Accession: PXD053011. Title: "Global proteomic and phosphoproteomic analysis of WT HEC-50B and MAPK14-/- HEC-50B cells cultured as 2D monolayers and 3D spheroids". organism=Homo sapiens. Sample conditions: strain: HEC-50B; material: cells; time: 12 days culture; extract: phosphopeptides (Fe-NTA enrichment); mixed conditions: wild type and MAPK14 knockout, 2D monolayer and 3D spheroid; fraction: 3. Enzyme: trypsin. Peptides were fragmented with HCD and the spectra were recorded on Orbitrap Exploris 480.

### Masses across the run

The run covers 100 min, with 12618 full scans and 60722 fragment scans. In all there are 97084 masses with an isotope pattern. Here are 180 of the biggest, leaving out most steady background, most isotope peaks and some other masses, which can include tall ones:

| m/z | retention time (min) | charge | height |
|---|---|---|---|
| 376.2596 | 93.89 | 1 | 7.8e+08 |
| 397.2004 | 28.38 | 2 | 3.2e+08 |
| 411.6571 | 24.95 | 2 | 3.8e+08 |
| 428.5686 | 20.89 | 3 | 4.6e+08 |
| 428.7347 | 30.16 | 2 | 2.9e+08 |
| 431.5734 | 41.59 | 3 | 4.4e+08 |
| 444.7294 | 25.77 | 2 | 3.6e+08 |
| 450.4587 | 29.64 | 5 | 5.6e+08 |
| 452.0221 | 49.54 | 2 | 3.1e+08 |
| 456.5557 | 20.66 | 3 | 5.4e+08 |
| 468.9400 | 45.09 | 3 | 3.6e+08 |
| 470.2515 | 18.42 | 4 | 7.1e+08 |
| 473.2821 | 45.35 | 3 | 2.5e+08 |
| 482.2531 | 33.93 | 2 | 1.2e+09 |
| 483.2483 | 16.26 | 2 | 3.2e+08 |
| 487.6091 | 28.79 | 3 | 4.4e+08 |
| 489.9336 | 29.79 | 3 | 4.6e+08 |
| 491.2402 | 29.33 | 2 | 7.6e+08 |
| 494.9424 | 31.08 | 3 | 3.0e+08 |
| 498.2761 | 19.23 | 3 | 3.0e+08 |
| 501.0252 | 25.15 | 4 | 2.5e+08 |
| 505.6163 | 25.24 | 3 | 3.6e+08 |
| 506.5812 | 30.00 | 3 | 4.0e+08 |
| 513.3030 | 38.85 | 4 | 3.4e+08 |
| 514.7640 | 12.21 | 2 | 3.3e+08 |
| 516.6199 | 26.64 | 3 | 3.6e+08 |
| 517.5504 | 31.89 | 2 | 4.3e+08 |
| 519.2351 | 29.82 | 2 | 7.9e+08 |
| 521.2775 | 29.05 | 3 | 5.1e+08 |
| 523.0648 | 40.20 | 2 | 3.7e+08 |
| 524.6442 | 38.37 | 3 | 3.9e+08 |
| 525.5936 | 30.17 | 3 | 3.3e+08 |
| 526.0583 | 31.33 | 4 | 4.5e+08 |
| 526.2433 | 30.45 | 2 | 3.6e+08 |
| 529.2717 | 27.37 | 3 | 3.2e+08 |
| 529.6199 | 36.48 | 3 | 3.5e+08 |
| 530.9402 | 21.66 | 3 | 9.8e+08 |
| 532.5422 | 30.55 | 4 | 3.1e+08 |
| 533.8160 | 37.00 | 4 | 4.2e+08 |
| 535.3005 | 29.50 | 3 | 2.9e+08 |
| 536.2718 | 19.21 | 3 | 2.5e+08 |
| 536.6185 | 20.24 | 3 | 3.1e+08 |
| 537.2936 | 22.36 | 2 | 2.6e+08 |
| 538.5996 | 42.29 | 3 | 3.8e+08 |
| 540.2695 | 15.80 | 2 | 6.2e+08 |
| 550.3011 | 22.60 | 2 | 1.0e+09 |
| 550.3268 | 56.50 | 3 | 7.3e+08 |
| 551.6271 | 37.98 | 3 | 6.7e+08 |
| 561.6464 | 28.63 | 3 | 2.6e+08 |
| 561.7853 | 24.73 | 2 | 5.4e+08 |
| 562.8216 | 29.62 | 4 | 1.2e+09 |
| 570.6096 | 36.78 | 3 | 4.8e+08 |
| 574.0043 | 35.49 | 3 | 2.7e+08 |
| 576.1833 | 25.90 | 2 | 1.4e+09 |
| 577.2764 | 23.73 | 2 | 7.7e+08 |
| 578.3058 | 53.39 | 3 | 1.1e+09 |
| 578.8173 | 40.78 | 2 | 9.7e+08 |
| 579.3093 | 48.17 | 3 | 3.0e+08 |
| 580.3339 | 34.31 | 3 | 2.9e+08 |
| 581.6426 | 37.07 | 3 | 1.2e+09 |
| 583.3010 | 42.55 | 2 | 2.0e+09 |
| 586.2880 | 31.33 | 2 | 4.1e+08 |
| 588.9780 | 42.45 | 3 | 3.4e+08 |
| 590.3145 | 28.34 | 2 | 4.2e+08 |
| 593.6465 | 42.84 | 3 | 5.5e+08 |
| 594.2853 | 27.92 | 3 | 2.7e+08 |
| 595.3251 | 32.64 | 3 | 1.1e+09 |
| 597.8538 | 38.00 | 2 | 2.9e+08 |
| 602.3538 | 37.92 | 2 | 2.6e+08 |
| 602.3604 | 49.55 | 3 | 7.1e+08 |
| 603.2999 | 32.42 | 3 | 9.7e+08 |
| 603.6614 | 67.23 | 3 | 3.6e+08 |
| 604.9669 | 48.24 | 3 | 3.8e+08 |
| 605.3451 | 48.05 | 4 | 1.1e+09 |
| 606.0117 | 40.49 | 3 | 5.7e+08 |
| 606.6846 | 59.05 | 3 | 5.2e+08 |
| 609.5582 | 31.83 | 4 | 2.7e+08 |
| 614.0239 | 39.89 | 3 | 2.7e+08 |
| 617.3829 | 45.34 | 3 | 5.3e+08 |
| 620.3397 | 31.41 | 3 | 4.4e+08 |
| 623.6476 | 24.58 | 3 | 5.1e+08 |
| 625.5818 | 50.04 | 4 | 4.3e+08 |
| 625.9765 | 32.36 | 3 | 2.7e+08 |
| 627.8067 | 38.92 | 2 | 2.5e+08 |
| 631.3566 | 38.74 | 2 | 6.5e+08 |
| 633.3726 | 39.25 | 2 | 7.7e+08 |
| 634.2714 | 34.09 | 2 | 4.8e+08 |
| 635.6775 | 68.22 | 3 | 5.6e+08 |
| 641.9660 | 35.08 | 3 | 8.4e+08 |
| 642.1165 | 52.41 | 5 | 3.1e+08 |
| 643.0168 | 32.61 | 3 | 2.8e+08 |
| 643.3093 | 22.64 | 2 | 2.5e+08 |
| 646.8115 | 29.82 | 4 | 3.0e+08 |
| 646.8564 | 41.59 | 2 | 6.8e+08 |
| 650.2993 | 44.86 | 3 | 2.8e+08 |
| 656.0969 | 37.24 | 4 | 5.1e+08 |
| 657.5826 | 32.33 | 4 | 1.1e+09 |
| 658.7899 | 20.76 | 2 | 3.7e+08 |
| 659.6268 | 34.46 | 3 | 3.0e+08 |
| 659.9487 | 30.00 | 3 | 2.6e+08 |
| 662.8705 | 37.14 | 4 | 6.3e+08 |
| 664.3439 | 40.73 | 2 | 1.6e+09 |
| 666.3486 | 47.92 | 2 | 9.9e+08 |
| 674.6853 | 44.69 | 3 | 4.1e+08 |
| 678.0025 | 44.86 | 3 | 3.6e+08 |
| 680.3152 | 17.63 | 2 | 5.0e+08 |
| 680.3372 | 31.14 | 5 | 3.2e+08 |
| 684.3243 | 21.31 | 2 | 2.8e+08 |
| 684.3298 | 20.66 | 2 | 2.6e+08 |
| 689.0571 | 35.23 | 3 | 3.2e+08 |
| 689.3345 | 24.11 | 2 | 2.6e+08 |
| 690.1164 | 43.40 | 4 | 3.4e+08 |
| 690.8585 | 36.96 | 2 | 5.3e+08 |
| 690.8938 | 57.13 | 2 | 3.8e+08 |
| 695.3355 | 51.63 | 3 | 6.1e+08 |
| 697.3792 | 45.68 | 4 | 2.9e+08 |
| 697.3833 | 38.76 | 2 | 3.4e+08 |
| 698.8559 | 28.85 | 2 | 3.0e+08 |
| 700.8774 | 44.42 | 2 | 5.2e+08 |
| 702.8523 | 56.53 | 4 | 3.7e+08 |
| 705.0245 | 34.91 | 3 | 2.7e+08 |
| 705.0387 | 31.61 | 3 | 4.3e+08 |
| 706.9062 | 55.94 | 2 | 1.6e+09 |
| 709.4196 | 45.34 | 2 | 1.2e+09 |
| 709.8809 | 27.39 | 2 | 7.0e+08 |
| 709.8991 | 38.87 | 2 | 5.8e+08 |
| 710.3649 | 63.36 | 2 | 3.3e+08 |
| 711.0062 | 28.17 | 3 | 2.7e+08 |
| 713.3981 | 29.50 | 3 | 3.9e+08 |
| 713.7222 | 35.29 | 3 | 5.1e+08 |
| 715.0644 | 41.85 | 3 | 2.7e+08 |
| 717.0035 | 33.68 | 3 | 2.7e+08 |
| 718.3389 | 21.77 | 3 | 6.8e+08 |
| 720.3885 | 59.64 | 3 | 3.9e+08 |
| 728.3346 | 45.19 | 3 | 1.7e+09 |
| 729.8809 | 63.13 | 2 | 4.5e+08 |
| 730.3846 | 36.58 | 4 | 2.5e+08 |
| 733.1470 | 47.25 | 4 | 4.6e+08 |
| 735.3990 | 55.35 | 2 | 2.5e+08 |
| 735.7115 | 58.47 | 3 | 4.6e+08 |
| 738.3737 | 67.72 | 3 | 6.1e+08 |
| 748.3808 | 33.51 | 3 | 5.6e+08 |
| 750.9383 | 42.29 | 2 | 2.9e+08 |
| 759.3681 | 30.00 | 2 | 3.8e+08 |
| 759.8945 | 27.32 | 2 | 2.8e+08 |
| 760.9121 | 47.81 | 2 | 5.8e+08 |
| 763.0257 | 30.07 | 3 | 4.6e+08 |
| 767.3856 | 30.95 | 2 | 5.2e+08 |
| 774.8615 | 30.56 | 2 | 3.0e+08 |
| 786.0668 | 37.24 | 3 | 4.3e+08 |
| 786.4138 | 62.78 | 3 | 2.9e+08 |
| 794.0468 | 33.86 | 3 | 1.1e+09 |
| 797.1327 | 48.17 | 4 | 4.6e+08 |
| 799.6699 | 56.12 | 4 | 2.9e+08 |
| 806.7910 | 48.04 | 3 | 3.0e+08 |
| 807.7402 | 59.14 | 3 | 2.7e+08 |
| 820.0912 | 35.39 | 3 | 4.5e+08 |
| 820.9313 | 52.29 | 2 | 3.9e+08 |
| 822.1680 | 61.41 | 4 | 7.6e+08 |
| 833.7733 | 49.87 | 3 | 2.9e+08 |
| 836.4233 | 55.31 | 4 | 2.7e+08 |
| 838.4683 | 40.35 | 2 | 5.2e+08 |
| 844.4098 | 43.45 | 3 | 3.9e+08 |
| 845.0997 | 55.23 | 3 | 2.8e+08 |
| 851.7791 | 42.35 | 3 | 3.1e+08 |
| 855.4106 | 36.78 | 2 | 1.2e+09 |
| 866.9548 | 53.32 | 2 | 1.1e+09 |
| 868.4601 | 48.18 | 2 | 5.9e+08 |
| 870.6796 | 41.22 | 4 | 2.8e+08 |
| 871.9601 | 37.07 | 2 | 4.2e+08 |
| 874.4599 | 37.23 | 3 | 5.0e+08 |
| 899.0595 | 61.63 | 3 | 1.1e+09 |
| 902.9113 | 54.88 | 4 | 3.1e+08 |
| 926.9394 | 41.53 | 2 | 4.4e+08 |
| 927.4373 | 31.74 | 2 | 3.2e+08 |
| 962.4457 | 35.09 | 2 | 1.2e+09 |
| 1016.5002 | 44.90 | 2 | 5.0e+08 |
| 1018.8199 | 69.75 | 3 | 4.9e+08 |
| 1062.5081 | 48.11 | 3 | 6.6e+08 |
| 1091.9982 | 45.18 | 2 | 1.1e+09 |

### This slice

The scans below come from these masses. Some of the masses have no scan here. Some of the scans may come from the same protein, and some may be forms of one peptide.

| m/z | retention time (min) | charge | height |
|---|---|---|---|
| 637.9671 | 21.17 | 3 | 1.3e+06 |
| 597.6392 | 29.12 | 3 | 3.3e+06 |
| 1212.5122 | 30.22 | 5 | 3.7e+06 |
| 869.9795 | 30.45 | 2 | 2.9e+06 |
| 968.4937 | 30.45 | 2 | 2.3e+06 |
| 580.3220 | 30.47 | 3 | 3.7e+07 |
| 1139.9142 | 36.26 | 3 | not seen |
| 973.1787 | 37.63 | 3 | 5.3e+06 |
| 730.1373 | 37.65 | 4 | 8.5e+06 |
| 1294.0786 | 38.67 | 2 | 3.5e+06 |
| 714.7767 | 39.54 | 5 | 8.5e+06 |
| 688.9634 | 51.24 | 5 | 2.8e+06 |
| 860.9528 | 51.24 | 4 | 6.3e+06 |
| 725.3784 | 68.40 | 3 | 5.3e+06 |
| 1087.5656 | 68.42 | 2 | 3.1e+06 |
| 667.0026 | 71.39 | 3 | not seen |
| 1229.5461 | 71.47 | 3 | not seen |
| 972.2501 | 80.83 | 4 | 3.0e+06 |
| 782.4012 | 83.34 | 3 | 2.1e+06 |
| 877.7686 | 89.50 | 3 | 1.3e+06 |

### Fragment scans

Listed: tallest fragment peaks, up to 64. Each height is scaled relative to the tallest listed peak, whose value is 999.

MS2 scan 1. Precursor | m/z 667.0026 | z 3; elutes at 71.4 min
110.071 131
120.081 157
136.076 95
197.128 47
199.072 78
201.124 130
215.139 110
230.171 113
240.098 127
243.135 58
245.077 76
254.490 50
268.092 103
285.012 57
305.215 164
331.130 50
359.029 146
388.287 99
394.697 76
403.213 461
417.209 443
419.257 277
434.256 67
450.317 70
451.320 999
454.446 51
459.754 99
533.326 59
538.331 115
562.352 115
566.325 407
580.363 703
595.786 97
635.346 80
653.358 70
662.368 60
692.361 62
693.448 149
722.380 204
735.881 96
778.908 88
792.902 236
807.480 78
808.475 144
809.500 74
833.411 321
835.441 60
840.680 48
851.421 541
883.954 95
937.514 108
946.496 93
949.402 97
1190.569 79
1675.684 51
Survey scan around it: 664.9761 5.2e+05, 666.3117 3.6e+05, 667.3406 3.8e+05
Fragment assignments: F immonium (120.081); internal-EI-CO (215.139); internal-EI (243.135); internal-ED (245.077); cleaved tag (305.215); b1+ (419.257); y1+ (451.320); a2+ (538.331); y2-H2O+ (562.352); b2+ (566.325); y2+ (580.363); b3-H2O+ (635.346); b3+ (653.358); y3+ (693.448); b4-H3PO4+ (722.380); y4+ (808.475); b5-H3PO4+ (851.421); y5+ (937.514); b5+ (949.402)
Ranking:
1. (tmtpro)-NFSS(ph)EIEDLEK(tmtpro), 0.95
Source protein: Mesoderm induction early response protein 3 (MIER3, Q7Z3K6)

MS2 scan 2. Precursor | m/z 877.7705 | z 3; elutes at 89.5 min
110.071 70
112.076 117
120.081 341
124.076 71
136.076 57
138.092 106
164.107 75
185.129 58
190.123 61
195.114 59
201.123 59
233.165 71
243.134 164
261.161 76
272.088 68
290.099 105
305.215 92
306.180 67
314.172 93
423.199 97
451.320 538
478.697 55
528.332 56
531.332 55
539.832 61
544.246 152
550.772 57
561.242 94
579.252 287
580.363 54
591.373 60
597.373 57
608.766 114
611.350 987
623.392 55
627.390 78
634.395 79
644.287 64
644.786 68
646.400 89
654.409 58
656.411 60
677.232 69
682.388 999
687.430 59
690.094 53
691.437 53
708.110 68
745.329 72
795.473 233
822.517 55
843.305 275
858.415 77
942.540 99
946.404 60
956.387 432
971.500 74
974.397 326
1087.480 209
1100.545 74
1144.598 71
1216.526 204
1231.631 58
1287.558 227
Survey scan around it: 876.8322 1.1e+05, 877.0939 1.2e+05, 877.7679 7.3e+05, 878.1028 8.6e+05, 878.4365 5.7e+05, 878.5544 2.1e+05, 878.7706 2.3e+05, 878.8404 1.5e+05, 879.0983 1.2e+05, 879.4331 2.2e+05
Fragment assignments: H immonium (110.071); F immonium (120.081); internal-AL (185.129); a2+ (201.123); internal-FL-CO (233.165); internal-LE (243.134); internal-FL (261.161); internal-SSD-H2O (272.088); internal-SSD (290.099); cleaved tag (305.215); y2++ (306.180); internal-LEA (314.172); b4+ (423.199); y1+ (451.320); b9-H2O++ (478.697); b10++ (544.246); b6-H3PO4+ (579.252); b11++ (608.766); y2+ (611.350); b12++ (644.287); b12++ isotope (644.786); b6+ (677.232); y3+ (682.388); y4+ (795.473); b8-H2O+ (843.305); y5+ (942.540); a9+ (946.404); b9-H2O+ (956.387); b9+ (974.397); b10+ (1087.480); y7+ (1144.598); b11+ (1216.526); y8+ (1231.631); b12+ (1287.558)
Ranking:
1. (ac)-VSHGSS(ph)PSLLEALSSDFLAC(cam)K(tmtpro), 0.50
2. (ac)-VSHGS(ph)SPSLLEALSSDFLAC(cam)K(tmtpro), 0.35
Source protein: E3 ubiquitin-protein ligase TRIM56 (TRIM56, Q9BRZ2)

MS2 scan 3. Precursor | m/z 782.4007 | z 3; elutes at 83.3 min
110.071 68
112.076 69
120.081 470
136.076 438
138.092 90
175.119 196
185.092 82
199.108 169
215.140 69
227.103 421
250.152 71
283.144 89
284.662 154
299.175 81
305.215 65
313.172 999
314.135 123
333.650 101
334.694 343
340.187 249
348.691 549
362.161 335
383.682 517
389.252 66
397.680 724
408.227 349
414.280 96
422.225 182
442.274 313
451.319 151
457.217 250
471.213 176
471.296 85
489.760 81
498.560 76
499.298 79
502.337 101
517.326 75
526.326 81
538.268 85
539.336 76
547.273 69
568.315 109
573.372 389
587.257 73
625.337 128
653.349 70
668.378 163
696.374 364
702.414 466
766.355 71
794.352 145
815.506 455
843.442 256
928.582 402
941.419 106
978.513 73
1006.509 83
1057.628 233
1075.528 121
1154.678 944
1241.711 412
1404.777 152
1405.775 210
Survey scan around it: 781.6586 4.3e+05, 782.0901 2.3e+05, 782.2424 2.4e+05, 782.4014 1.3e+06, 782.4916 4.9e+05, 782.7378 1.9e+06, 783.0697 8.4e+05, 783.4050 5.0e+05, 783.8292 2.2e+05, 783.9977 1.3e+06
Fragment assignments: H immonium (110.071); F immonium (120.081); Y immonium (136.076); y1+ (175.119); internal-SP (185.092); internal-PE-CO (199.108); internal-LT (215.140); internal-PE (227.103); b2++ (250.152); b3-H3PO4++ (284.662); cleaved tag (305.215); b4-H3PO4++ (313.172); internal-SPE (314.135); b3++ (333.650); internal-PEL (340.187); b5-H3PO4++ (348.691); b4++ (362.161); y3+ (389.252); b5++ (397.680); a1+ (414.280); b6-H3PO4++ (422.225); b1+ (442.274); b6++ (471.213); a2+ (471.296); b2+ (499.298); y4+ (502.337); b8-H3PO4++ (547.273); b3-H3PO4+ (568.315); y5+ (573.372); b8-H2O++ (587.257); b4-H3PO4+ (625.337); internal-PELLEA (653.349); b5-H3PO4+ (696.374); y6+ (702.414); a5+ (766.355); b5+ (794.352); y7+ (815.506); b6-H3PO4+ (843.442); y8+ (928.582); b6+ (941.419); b7-H3PO4+ (1006.509); y9+ (1057.628); y10+ (1154.678); y11+ (1241.711); y12+ (1404.777); y12+ isotope (1405.775)
Ranking:
1. (tmtpro)-HGS(ph)GAFYSPELLEALTLR, 0.99
Source protein: Protein KTI12 homolog (KTI12, Q96EK9)

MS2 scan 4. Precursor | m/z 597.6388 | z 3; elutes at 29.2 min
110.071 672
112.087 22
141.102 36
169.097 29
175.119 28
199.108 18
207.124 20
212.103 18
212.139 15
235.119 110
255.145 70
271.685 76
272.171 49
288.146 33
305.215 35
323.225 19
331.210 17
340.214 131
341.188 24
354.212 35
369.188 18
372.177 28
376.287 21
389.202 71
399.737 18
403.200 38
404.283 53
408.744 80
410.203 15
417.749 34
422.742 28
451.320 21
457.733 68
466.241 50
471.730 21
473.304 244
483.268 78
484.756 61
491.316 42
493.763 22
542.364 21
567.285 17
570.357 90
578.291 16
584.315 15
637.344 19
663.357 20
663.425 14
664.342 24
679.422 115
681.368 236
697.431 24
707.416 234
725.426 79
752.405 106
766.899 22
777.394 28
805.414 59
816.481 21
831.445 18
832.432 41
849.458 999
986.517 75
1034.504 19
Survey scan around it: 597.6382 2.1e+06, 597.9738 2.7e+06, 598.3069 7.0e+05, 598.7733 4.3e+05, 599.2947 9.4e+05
Fragment assignments: H immonium (110.071); R-NH3 immonium (112.087); internal-PA-CO (141.102); internal-PA (169.097); y1+ (175.119); internal-PT (199.108); internal-PH-CO (207.124); internal-PN (212.103); internal-PH (235.119); y2-NH3+ (255.145); y2+ (272.171); cleaved tag (305.215); y6++ (341.188); b4-H3PO4++ (354.212); y3-NH3+ (369.188); internal-PHH (372.177); a1+ (376.287); b4++ (403.200); b1+ (404.283); internal-PTPN (410.203); b5-H3PO4++ (422.742); y4-NH3+ (466.241); b5++ (471.730); b2-H3PO4+ (473.304); y4+ (483.268); y9-H2O++ (484.756); y9++ (493.763); y5-NH3+ (567.285); b3-H3PO4+ (570.357); internal-PAPTPN (578.291); y5+ (584.315); y6-H2O+ (663.357); y6-NH3+ (664.342); y6+ (681.368); b4-H3PO4+ (707.416); y7+ (752.405); y8-H2O+ (831.445); y8-NH3+ (832.432); y8+ (849.458); y9+ (986.517)
Ranking:
1. (tmtpro)-VS(ph)PHHPAPTPNPR, 0.99
Source protein: Runt-related transcription factor 1 (RUNX1, Q01196)

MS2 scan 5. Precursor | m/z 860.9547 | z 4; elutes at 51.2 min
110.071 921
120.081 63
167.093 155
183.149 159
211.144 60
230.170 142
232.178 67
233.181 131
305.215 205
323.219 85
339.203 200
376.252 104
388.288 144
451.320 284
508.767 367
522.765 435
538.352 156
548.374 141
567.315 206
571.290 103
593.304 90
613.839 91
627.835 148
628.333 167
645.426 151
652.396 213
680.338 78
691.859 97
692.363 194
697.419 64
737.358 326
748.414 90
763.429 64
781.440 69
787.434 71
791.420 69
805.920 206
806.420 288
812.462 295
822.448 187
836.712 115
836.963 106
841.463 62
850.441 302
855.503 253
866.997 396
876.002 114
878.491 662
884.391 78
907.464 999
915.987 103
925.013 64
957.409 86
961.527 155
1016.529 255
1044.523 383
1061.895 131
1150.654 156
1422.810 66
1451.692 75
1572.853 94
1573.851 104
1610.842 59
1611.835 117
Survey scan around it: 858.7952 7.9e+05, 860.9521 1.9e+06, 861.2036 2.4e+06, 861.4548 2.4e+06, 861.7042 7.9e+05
Fragment assignments: H immonium (110.071); internal-PI-CO (183.149); internal-PI (211.144); cleaved tag (305.215); internal-PIQ (339.203); b1+ (376.252); y1+ (451.320); b8++ (522.765); y2+ (538.352); internal-PIQLD (567.315); b9++ (571.290); b3+ (593.304); b10++ (627.835); b10++ isotope (628.333); y3+ (652.396); b4+ (680.338); b11++ (691.859); y7-H3PO4++ (697.419); b5+ (737.358); y4-H2O+ (763.429); y4+ (781.440); b13++ (805.920); b13++ isotope (806.420); a6+ (822.448); b6+ (850.441); y10-H3PO4++ (866.997); y5+ (878.491); b7+ (907.464); y10++ (915.987); y6-H3PO4+ (961.527); a8+ (1016.529); b8+ (1044.523); b13+ (1610.842)
Ranking:
1. (tmtpro)-AGC(cam)SGLGHPIQLDPNQK(tmtpro)T(ph)PENSK(tmtpro), 0.99
Source protein: 2'-5'-oligoadenylate synthase 3 (OAS3, Q9Y6K5)

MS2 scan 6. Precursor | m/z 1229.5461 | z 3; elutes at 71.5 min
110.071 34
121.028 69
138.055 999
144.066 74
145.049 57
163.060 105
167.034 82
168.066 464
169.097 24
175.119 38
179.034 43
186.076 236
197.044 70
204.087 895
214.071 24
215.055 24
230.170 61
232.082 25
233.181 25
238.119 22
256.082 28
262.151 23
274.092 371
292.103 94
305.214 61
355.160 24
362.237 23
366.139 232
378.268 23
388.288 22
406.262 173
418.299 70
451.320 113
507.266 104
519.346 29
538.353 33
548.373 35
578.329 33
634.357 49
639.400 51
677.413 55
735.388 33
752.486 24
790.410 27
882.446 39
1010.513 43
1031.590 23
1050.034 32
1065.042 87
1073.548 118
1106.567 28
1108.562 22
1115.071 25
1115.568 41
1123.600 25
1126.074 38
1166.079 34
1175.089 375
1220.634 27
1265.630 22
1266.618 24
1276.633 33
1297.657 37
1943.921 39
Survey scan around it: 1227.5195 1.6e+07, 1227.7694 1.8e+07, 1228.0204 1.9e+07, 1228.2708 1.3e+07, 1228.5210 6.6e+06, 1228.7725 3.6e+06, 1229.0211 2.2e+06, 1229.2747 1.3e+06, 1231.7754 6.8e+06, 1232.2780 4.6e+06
Fragment assignments: HexNAc fragment (138.055); HexNAc fragment (144.066); HexNAc-2H2O (168.066); y1+ (175.119); HexNAc-H2O (186.076); HexNAc (204.087); cleaved tag (305.214); HexHexNAc (366.139); a1+ (378.268); b1+ (406.262); y4+ (507.266); b3+ (634.357); y6+ (735.388); y7+ (882.446); y8+ (1010.513); Y0++ (1073.548); y9-NH3+ (1106.567); y9+ (1123.600); Y1++ (1175.089); Y2++ (1276.633); y11+ (1297.657)
Ranking:
1. (tmtpro)-TPMTNSSIQFLDNAFR, glycosylated (about 1541 Da of glycan, composition uncertain), 0.90
Source protein: N-acetylglucosamine-6-sulfatase (GNS, P15586)

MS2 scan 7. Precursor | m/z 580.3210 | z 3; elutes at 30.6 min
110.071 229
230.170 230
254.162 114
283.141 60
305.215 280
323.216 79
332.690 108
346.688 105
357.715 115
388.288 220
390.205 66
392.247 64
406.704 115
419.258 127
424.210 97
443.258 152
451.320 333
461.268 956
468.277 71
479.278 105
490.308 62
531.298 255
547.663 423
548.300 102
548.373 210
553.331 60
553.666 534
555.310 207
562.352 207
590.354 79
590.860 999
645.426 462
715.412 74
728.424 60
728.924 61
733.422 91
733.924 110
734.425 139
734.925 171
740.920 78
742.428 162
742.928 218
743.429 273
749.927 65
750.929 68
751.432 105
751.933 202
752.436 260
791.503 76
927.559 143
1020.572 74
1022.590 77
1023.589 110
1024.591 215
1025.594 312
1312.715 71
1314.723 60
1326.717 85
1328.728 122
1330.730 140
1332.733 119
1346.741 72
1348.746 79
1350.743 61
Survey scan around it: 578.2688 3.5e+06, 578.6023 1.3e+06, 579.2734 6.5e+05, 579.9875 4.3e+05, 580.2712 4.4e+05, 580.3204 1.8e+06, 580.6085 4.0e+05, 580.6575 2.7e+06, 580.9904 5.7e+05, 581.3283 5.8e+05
Fragment assignments: internal-PGQ (283.141); cleaved tag (305.215); y3++ (323.216); b4-H3PO4++ (357.715); b1+ (392.247); b4++ (406.704); y1+ (451.320); b2-H3PO4+ (461.268); parent-H3PO4+++ (547.663); y2+ (548.373); y8++ (590.860); y3+ (645.426); y6+ (927.559)
Ranking:
1. (tmtpro)-SS(ph)PRPGQPPK(tmtpro), 0.99
Source protein: Claudin-2 (CLDN2, P57739)

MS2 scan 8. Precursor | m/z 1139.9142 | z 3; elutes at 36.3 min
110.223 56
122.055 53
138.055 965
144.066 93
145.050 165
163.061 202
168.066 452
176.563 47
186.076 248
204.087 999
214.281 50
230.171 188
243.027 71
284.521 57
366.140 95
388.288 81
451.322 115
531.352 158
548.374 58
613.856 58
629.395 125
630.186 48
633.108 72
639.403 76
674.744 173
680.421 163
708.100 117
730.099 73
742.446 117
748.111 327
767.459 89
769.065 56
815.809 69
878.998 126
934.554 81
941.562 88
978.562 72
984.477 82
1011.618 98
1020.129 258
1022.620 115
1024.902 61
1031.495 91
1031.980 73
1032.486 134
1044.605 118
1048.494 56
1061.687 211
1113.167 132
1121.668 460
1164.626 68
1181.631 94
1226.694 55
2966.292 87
Fragment assignments: HexNAc fragment (138.055); HexNAc fragment (144.066); HexNAc-2H2O (168.066); HexNAc-H2O (186.076); HexNAc (204.087); HexHexNAc (366.140); y1+ (451.322); b5++ (531.352); b4+ (629.395); y3+ (639.403); Y0+++ (680.421); b9-H2O++ (742.446); Y1+++ (748.111); y4+ (767.459); Y2+++ (815.809); y6+ (978.562); Y0++ (1020.129); b5+ (1061.687); Y1++ (1121.668)
Ranking:
1. (tmtpro)-GPGIK(tmtpro)PN(HexNAc2Hex6)QTSK(tmtpro), 0.90
Source protein: N-acetylglucosamine-6-sulfatase (GNS, P15586)

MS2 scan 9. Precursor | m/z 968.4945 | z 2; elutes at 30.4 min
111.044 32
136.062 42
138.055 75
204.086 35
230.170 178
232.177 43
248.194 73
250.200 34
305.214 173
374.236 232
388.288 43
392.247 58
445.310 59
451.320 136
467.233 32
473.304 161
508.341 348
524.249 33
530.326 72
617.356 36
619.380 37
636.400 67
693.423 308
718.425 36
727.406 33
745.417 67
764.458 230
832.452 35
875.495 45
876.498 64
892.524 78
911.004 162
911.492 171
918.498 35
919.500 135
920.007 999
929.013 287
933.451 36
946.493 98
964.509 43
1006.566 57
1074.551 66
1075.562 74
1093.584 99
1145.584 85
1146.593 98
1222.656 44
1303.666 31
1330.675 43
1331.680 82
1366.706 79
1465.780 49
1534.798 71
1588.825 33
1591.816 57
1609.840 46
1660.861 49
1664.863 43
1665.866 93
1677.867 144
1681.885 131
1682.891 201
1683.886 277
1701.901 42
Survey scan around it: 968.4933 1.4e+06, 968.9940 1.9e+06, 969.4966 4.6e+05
Fragment assignments: no ion series assigned
Ranking: none found

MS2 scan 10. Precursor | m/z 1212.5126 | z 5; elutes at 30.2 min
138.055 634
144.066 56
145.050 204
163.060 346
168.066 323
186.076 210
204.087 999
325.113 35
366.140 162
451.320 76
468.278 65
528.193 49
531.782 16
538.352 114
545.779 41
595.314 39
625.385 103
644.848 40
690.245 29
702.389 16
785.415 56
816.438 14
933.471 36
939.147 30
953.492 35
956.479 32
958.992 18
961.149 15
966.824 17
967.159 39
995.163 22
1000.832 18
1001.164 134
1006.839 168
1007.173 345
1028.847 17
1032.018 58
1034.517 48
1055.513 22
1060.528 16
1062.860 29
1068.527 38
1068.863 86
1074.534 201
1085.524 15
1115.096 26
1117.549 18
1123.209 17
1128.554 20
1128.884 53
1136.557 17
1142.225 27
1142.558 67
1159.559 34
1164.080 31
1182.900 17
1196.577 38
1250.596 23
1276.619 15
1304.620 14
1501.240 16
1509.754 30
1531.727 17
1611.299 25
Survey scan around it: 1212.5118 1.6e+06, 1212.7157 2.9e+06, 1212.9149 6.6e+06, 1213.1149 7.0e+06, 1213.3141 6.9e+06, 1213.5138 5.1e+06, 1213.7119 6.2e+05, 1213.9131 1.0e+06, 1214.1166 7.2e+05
Fragment assignments: HexNAc fragment (138.055); HexNAc fragment (144.066); HexNAc-2H2O (168.066); HexNAc-H2O (186.076); HexNAc (204.087); HexHexNAc (366.140); y1+ (451.320); b1+ (468.278); Hex2HexNAc (528.193); y2+ (538.352); b6++ (545.779); b7++ (595.314); y3+ (625.385); b8++ (644.848); b3+ (702.389); y4+ (785.415); b4+ (816.438); Y0+++ (939.147); b5+ (953.492); y6+ (956.479); b14++ (958.992); Y1+++ (1006.839); Y1+++ isotope (1007.173); Y2+++ (1074.534); y7+ (1085.524); y17-NH3++ (1117.549); Y2+Fuc+++ (1123.209); Y3+++ (1128.554); Y3+++ isotope (1128.884); Y2++ (1611.299)
Ranking:
1. (tmtpro)-YPHNHHVVNNTLEGNC(cam)SSK(tmtpro) with an N-glycan of about 3243 Da, composition not settled, 0.90
Source protein: N-acetylglucosamine-6-sulfatase (GNS, P15586)

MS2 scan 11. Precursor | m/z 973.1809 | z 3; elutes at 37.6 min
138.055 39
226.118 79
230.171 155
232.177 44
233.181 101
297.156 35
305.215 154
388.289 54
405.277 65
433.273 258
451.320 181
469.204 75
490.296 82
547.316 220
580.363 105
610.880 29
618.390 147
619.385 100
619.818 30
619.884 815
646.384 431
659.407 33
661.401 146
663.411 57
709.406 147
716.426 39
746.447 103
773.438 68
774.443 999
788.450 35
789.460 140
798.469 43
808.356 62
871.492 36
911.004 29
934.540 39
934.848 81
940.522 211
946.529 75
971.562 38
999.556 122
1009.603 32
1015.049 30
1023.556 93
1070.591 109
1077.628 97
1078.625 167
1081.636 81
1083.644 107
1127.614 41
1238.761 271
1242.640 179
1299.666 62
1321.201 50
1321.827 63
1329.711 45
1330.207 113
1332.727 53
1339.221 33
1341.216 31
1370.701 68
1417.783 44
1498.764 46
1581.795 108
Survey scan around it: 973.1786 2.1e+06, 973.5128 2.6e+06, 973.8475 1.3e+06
Fragment assignments: internal-QP (226.118); internal-PQA (297.156); cleaved tag (305.215); a1+ (405.277); b1+ (433.273); y1+ (451.320); internal-PQAGD (469.204); b2+ (490.296); b3+ (547.316); y2+ (580.363); y5-H2O++ (610.880); a4+ (618.390); y5++ (619.884); b4+ (646.384); internal-PK(tmtpro)E (659.407); y6-H3PO4++ (661.401); y3+ (709.406); a5+ (746.447); b5+ (774.443); internal-PK(tmtpro)EE (788.450); y9-H3PO4++ (789.460); b6+ (871.492); y12-H3PO4++ (911.004); parent-H3PO4+++ (940.522); a7+ (971.562); b7+ (999.556); y14-H3PO4++ (1023.556); b8+ (1070.591); b9+ (1127.614); y5+ (1238.761); b10+ (1242.640); b11+ (1299.666); b12+ (1370.701); b13+ (1498.764); b14-H3PO4+ (1581.795)
Ranking:
1. (tmtpro)-QGGVQPQAGDGAQT(ph)PK(tmtpro)EEK(tmtpro), 0.99
Source protein: E3 ubiquitin-protein ligase TRIM56 (TRIM56, Q9BRZ2)

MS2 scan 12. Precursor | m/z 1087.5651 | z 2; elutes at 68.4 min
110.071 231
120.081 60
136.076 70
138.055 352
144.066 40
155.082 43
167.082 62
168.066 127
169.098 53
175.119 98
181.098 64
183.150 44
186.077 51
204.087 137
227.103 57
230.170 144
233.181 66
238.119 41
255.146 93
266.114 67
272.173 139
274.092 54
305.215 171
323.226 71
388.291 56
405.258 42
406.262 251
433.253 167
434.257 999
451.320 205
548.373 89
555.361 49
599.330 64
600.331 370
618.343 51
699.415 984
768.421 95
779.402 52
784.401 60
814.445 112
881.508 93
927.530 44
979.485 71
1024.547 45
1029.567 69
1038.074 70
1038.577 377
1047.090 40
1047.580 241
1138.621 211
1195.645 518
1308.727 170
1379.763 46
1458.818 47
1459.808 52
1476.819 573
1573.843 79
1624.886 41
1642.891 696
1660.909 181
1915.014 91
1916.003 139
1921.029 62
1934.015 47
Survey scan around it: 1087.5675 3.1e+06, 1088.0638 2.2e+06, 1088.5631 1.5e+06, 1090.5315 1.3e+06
Fragment assignments: internal-GP (155.082); internal-PA (169.098); y1+ (175.119); y2-NH3+ (255.146); y2+ (272.173); cleaved tag (305.215); a1+ (406.262); b1+ (434.257); y5+ (555.361); b3-H3PO4+ (600.331); y7+ (699.415); b5-H3PO4+ (768.421); y8+ (814.445); b6-H3PO4+ (881.508); y9+ (927.530); b6+ (979.485); y10-NH3+ (1024.547); parent-H3PO4++ (1038.577); y11+ (1138.621); y12+ (1195.645); y13+ (1308.727); y14+ (1379.763); y15-H2O+ (1458.818); y15+ (1476.819); y17-H3PO4+ (1642.891)
Ranking:
1. (tmtpro)-EPS(ph)PALGPNLDGSGLLPR, 0.99
Source protein: E3 ubiquitin-protein ligase TRIM56 (TRIM56, Q9BRZ2)

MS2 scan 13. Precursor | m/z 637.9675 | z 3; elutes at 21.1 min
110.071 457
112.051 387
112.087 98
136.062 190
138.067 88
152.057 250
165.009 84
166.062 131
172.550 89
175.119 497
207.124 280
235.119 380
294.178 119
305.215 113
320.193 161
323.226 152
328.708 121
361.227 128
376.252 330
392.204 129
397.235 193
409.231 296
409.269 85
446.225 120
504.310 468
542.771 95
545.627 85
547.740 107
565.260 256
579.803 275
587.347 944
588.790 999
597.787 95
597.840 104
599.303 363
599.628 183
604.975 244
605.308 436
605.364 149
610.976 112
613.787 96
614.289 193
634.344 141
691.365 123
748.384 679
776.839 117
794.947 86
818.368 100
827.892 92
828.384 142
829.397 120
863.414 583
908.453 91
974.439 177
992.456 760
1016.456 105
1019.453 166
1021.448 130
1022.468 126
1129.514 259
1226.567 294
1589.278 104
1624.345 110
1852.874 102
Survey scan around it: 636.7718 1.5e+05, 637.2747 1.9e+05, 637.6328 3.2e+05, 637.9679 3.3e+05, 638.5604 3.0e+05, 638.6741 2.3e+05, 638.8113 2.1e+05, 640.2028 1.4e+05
Fragment assignments: H immonium (110.071); R-NH3 immonium (112.087); y1+ (175.119); internal-PH-CO (207.124); internal-PH (235.119); cleaved tag (305.215); b1+ (376.252); y3-NH3+ (392.204); y3+ (409.231); b2+ (504.310); y10++ (565.260); b3-H3PO4+ (587.347); parent-H3PO4+++ (604.975); parent-H3PO4+++ isotope (605.308); y11++ (613.787); y11++ isotope (614.289); y5+ (634.344); y6+ (691.365); y7+ (748.384); y8+ (863.414); y9-H2O+ (974.439); y9+ (992.456); y10+ (1129.514); y11+ (1226.567)
Ranking:
1. (tmtpro)-AQT(ph)PHEDGGPQPHR at M+1, 0.99
Source protein: E3 ubiquitin-protein ligase TRIM56 (TRIM56, Q9BRZ2)

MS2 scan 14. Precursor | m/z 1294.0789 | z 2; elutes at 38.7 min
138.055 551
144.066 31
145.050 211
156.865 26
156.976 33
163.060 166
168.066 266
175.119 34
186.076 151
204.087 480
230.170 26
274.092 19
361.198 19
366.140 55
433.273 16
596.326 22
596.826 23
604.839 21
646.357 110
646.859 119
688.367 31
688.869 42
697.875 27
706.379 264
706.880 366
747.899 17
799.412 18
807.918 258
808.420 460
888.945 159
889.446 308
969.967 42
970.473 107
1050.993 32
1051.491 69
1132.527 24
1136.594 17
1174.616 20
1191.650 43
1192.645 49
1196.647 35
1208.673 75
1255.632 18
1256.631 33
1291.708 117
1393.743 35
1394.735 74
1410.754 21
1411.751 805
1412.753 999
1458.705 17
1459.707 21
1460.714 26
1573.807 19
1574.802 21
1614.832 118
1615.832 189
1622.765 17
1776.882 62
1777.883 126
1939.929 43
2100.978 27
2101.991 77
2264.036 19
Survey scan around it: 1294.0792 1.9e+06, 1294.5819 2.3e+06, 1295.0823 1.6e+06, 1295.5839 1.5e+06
Fragment assignments: HexNAc fragment (138.055); HexNAc fragment (144.066); HexNAc-2H2O (168.066); y1+ (175.119); HexNAc-H2O (186.076); HexNAc (204.087); y2+ (361.198); HexHexNAc (366.140); b2+ (433.273); Y0++ (604.839); Y1++ (706.379); Y1++ isotope (706.880); Y2++ (807.918); Y2++ isotope (808.420); Y3++ (888.945); Y3++ isotope (889.446); Y4++ (969.967); Y5++ (1050.993); Y5++ isotope (1051.491); Y0+ (1208.673); Y1+ (1411.751); Y1+ isotope (1412.753); Y2+ (1614.832); Y2+ isotope (1615.832); Y3+ (1776.882); Y3+ isotope (1777.883); Y5+ (2100.978)
Ranking:
1. (tmtpro)-GASN(HexNAc2Hex6)LTWR, 0.90
Source protein: N-acetylglucosamine-6-sulfatase (GNS, P15586)

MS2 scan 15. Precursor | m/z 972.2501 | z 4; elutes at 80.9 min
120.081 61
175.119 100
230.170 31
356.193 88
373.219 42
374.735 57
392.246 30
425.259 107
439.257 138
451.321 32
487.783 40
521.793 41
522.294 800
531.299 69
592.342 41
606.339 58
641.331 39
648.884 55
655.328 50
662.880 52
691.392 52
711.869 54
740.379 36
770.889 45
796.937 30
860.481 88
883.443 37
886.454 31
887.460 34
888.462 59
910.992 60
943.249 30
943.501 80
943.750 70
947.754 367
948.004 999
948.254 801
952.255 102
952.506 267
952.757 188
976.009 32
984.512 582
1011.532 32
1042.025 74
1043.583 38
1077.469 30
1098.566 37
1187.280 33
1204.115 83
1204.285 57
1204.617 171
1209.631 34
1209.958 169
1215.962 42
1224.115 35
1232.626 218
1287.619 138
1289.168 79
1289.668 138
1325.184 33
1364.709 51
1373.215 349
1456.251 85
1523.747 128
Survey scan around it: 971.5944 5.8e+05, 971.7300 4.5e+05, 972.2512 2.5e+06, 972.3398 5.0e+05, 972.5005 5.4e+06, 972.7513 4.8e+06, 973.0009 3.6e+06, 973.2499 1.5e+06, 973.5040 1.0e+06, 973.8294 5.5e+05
Fragment assignments: F immonium (120.081); y1+ (175.119); y3-NH3+ (356.193); y3+ (373.219); b4++ (374.735); b1+ (392.246); b5++ (439.257); b6++ (487.783); b7-H3PO4++ (522.294); b9-H3PO4++ (606.339); b9++ (655.328); b10-H3PO4++ (662.880); b11-H3PO4++ (691.392); b10++ (711.869); b11++ (740.379); y12++ (770.889); b13-H3PO4++ (796.937); b5-NH3+ (860.481); b15-H3PO4++ (910.992); parent-H3PO4++++ (947.754); parent-H3PO4++++ isotope (948.004); parent-H3PO4++++ 2nd isotope (948.254); y17++ (984.512); b18-H3PO4++ (1011.532); y18++ (1042.025); b7-H3PO4+ (1043.583); y19++ (1098.566); y21++ (1204.115); b30+++ (1204.285); b30+++ isotope (1204.617); y22-NH3++ (1224.115); y22++ (1232.626); y10+ (1287.619); y23++ (1289.168); y23++ isotope (1289.668); y25-NH3++ (1364.709); y25++ (1373.215); y27-H3PO4++ (1456.251); y12-NH3+ (1523.747)
Ranking:
1. (tmtpro)-SISREPS(ph)PALGPNLDGSGLLPRPIFYC(cam)SFPTR, 0.99
Source protein: E3 ubiquitin-protein ligase TRIM56 (TRIM56, Q9BRZ2)

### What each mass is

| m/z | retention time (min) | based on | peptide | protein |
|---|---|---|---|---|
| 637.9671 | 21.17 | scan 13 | (tmtpro)-AQT(ph)PHEDGGPQPHR at M+1 | TRIM56 |
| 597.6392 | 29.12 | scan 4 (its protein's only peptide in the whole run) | (tmtpro)-VS(ph)PHHPAPTPNPR | RUNX1 (rests on one peptide) |
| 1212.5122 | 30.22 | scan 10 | (tmtpro)-YPHNHHVVNNTLEGNC(cam)SSK(tmtpro) plus an N-glycan near 3243 Da; its composition is open | GNS |
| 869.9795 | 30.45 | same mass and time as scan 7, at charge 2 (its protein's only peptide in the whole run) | (tmtpro)-SS(ph)PRPGQPPK(tmtpro) | CLDN2 (rests on one peptide) |
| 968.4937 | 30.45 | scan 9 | unassigned | - |
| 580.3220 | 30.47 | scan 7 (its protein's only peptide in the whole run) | (tmtpro)-SS(ph)PRPGQPPK(tmtpro) | CLDN2 (rests on one peptide) |
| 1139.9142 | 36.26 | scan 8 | (tmtpro)-GPGIK(tmtpro)PN(HexNAc2Hex6)QTSK(tmtpro) | GNS |
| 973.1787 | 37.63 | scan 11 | (tmtpro)-QGGVQPQAGDGAQT(ph)PK(tmtpro)EEK(tmtpro) | TRIM56 |
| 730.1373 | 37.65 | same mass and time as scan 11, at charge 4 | (tmtpro)-QGGVQPQAGDGAQT(ph)PK(tmtpro)EEK(tmtpro) | TRIM56 |
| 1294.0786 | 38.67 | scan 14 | (tmtpro)-GASN(HexNAc2Hex6)LTWR | GNS |
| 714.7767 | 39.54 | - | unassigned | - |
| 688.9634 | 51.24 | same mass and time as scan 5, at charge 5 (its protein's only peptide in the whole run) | (tmtpro)-AGC(cam)SGLGHPIQLDPNQK(tmtpro)T(ph)PENSK(tmtpro) | OAS3 (rests on one peptide) |
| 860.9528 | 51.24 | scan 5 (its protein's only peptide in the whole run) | (tmtpro)-AGC(cam)SGLGHPIQLDPNQK(tmtpro)T(ph)PENSK(tmtpro) | OAS3 (rests on one peptide) |
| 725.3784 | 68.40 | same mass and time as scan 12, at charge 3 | (tmtpro)-EPS(ph)PALGPNLDGSGLLPR | TRIM56 |
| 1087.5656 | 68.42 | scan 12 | (tmtpro)-EPS(ph)PALGPNLDGSGLLPR | TRIM56 |
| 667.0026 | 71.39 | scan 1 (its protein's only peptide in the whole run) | (tmtpro)-NFSS(ph)EIEDLEK(tmtpro) | MIER3 (rests on one peptide) |
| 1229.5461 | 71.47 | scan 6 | (tmtpro)-TPMTNSSIQFLDNAFR with an N-glycan of about 1541 Da, composition not settled | GNS |
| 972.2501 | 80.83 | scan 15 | (tmtpro)-SISREPS(ph)PALGPNLDGSGLLPRPIFYC(cam)SFPTR | TRIM56 |
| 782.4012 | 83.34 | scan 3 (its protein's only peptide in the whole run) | (tmtpro)-HGS(ph)GAFYSPELLEALTLR | KTI12 (rests on one peptide) |
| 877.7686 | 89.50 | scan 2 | (ac)-VSHGSS(ph)PSLLEALSSDFLAC(cam)K(tmtpro) (site uncertain) | TRIM56 |

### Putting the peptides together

- Scans 2, 11, 12, 13 and 15: 5 peptides of E3 ubiquitin-protein ligase TRIM56 (TRIM56, Q9BRZ2). These scans cover residues 2-22, 405-423, 440-453 and 469-500 of its 755 residues.
- Scans 6, 8, 10 and 14: 4 peptides of N-acetylglucosamine-6-sulfatase (GNS, P15586). These scans cover residues 103-121, 275-290, 356-366 and 402-409 of its 552 residues.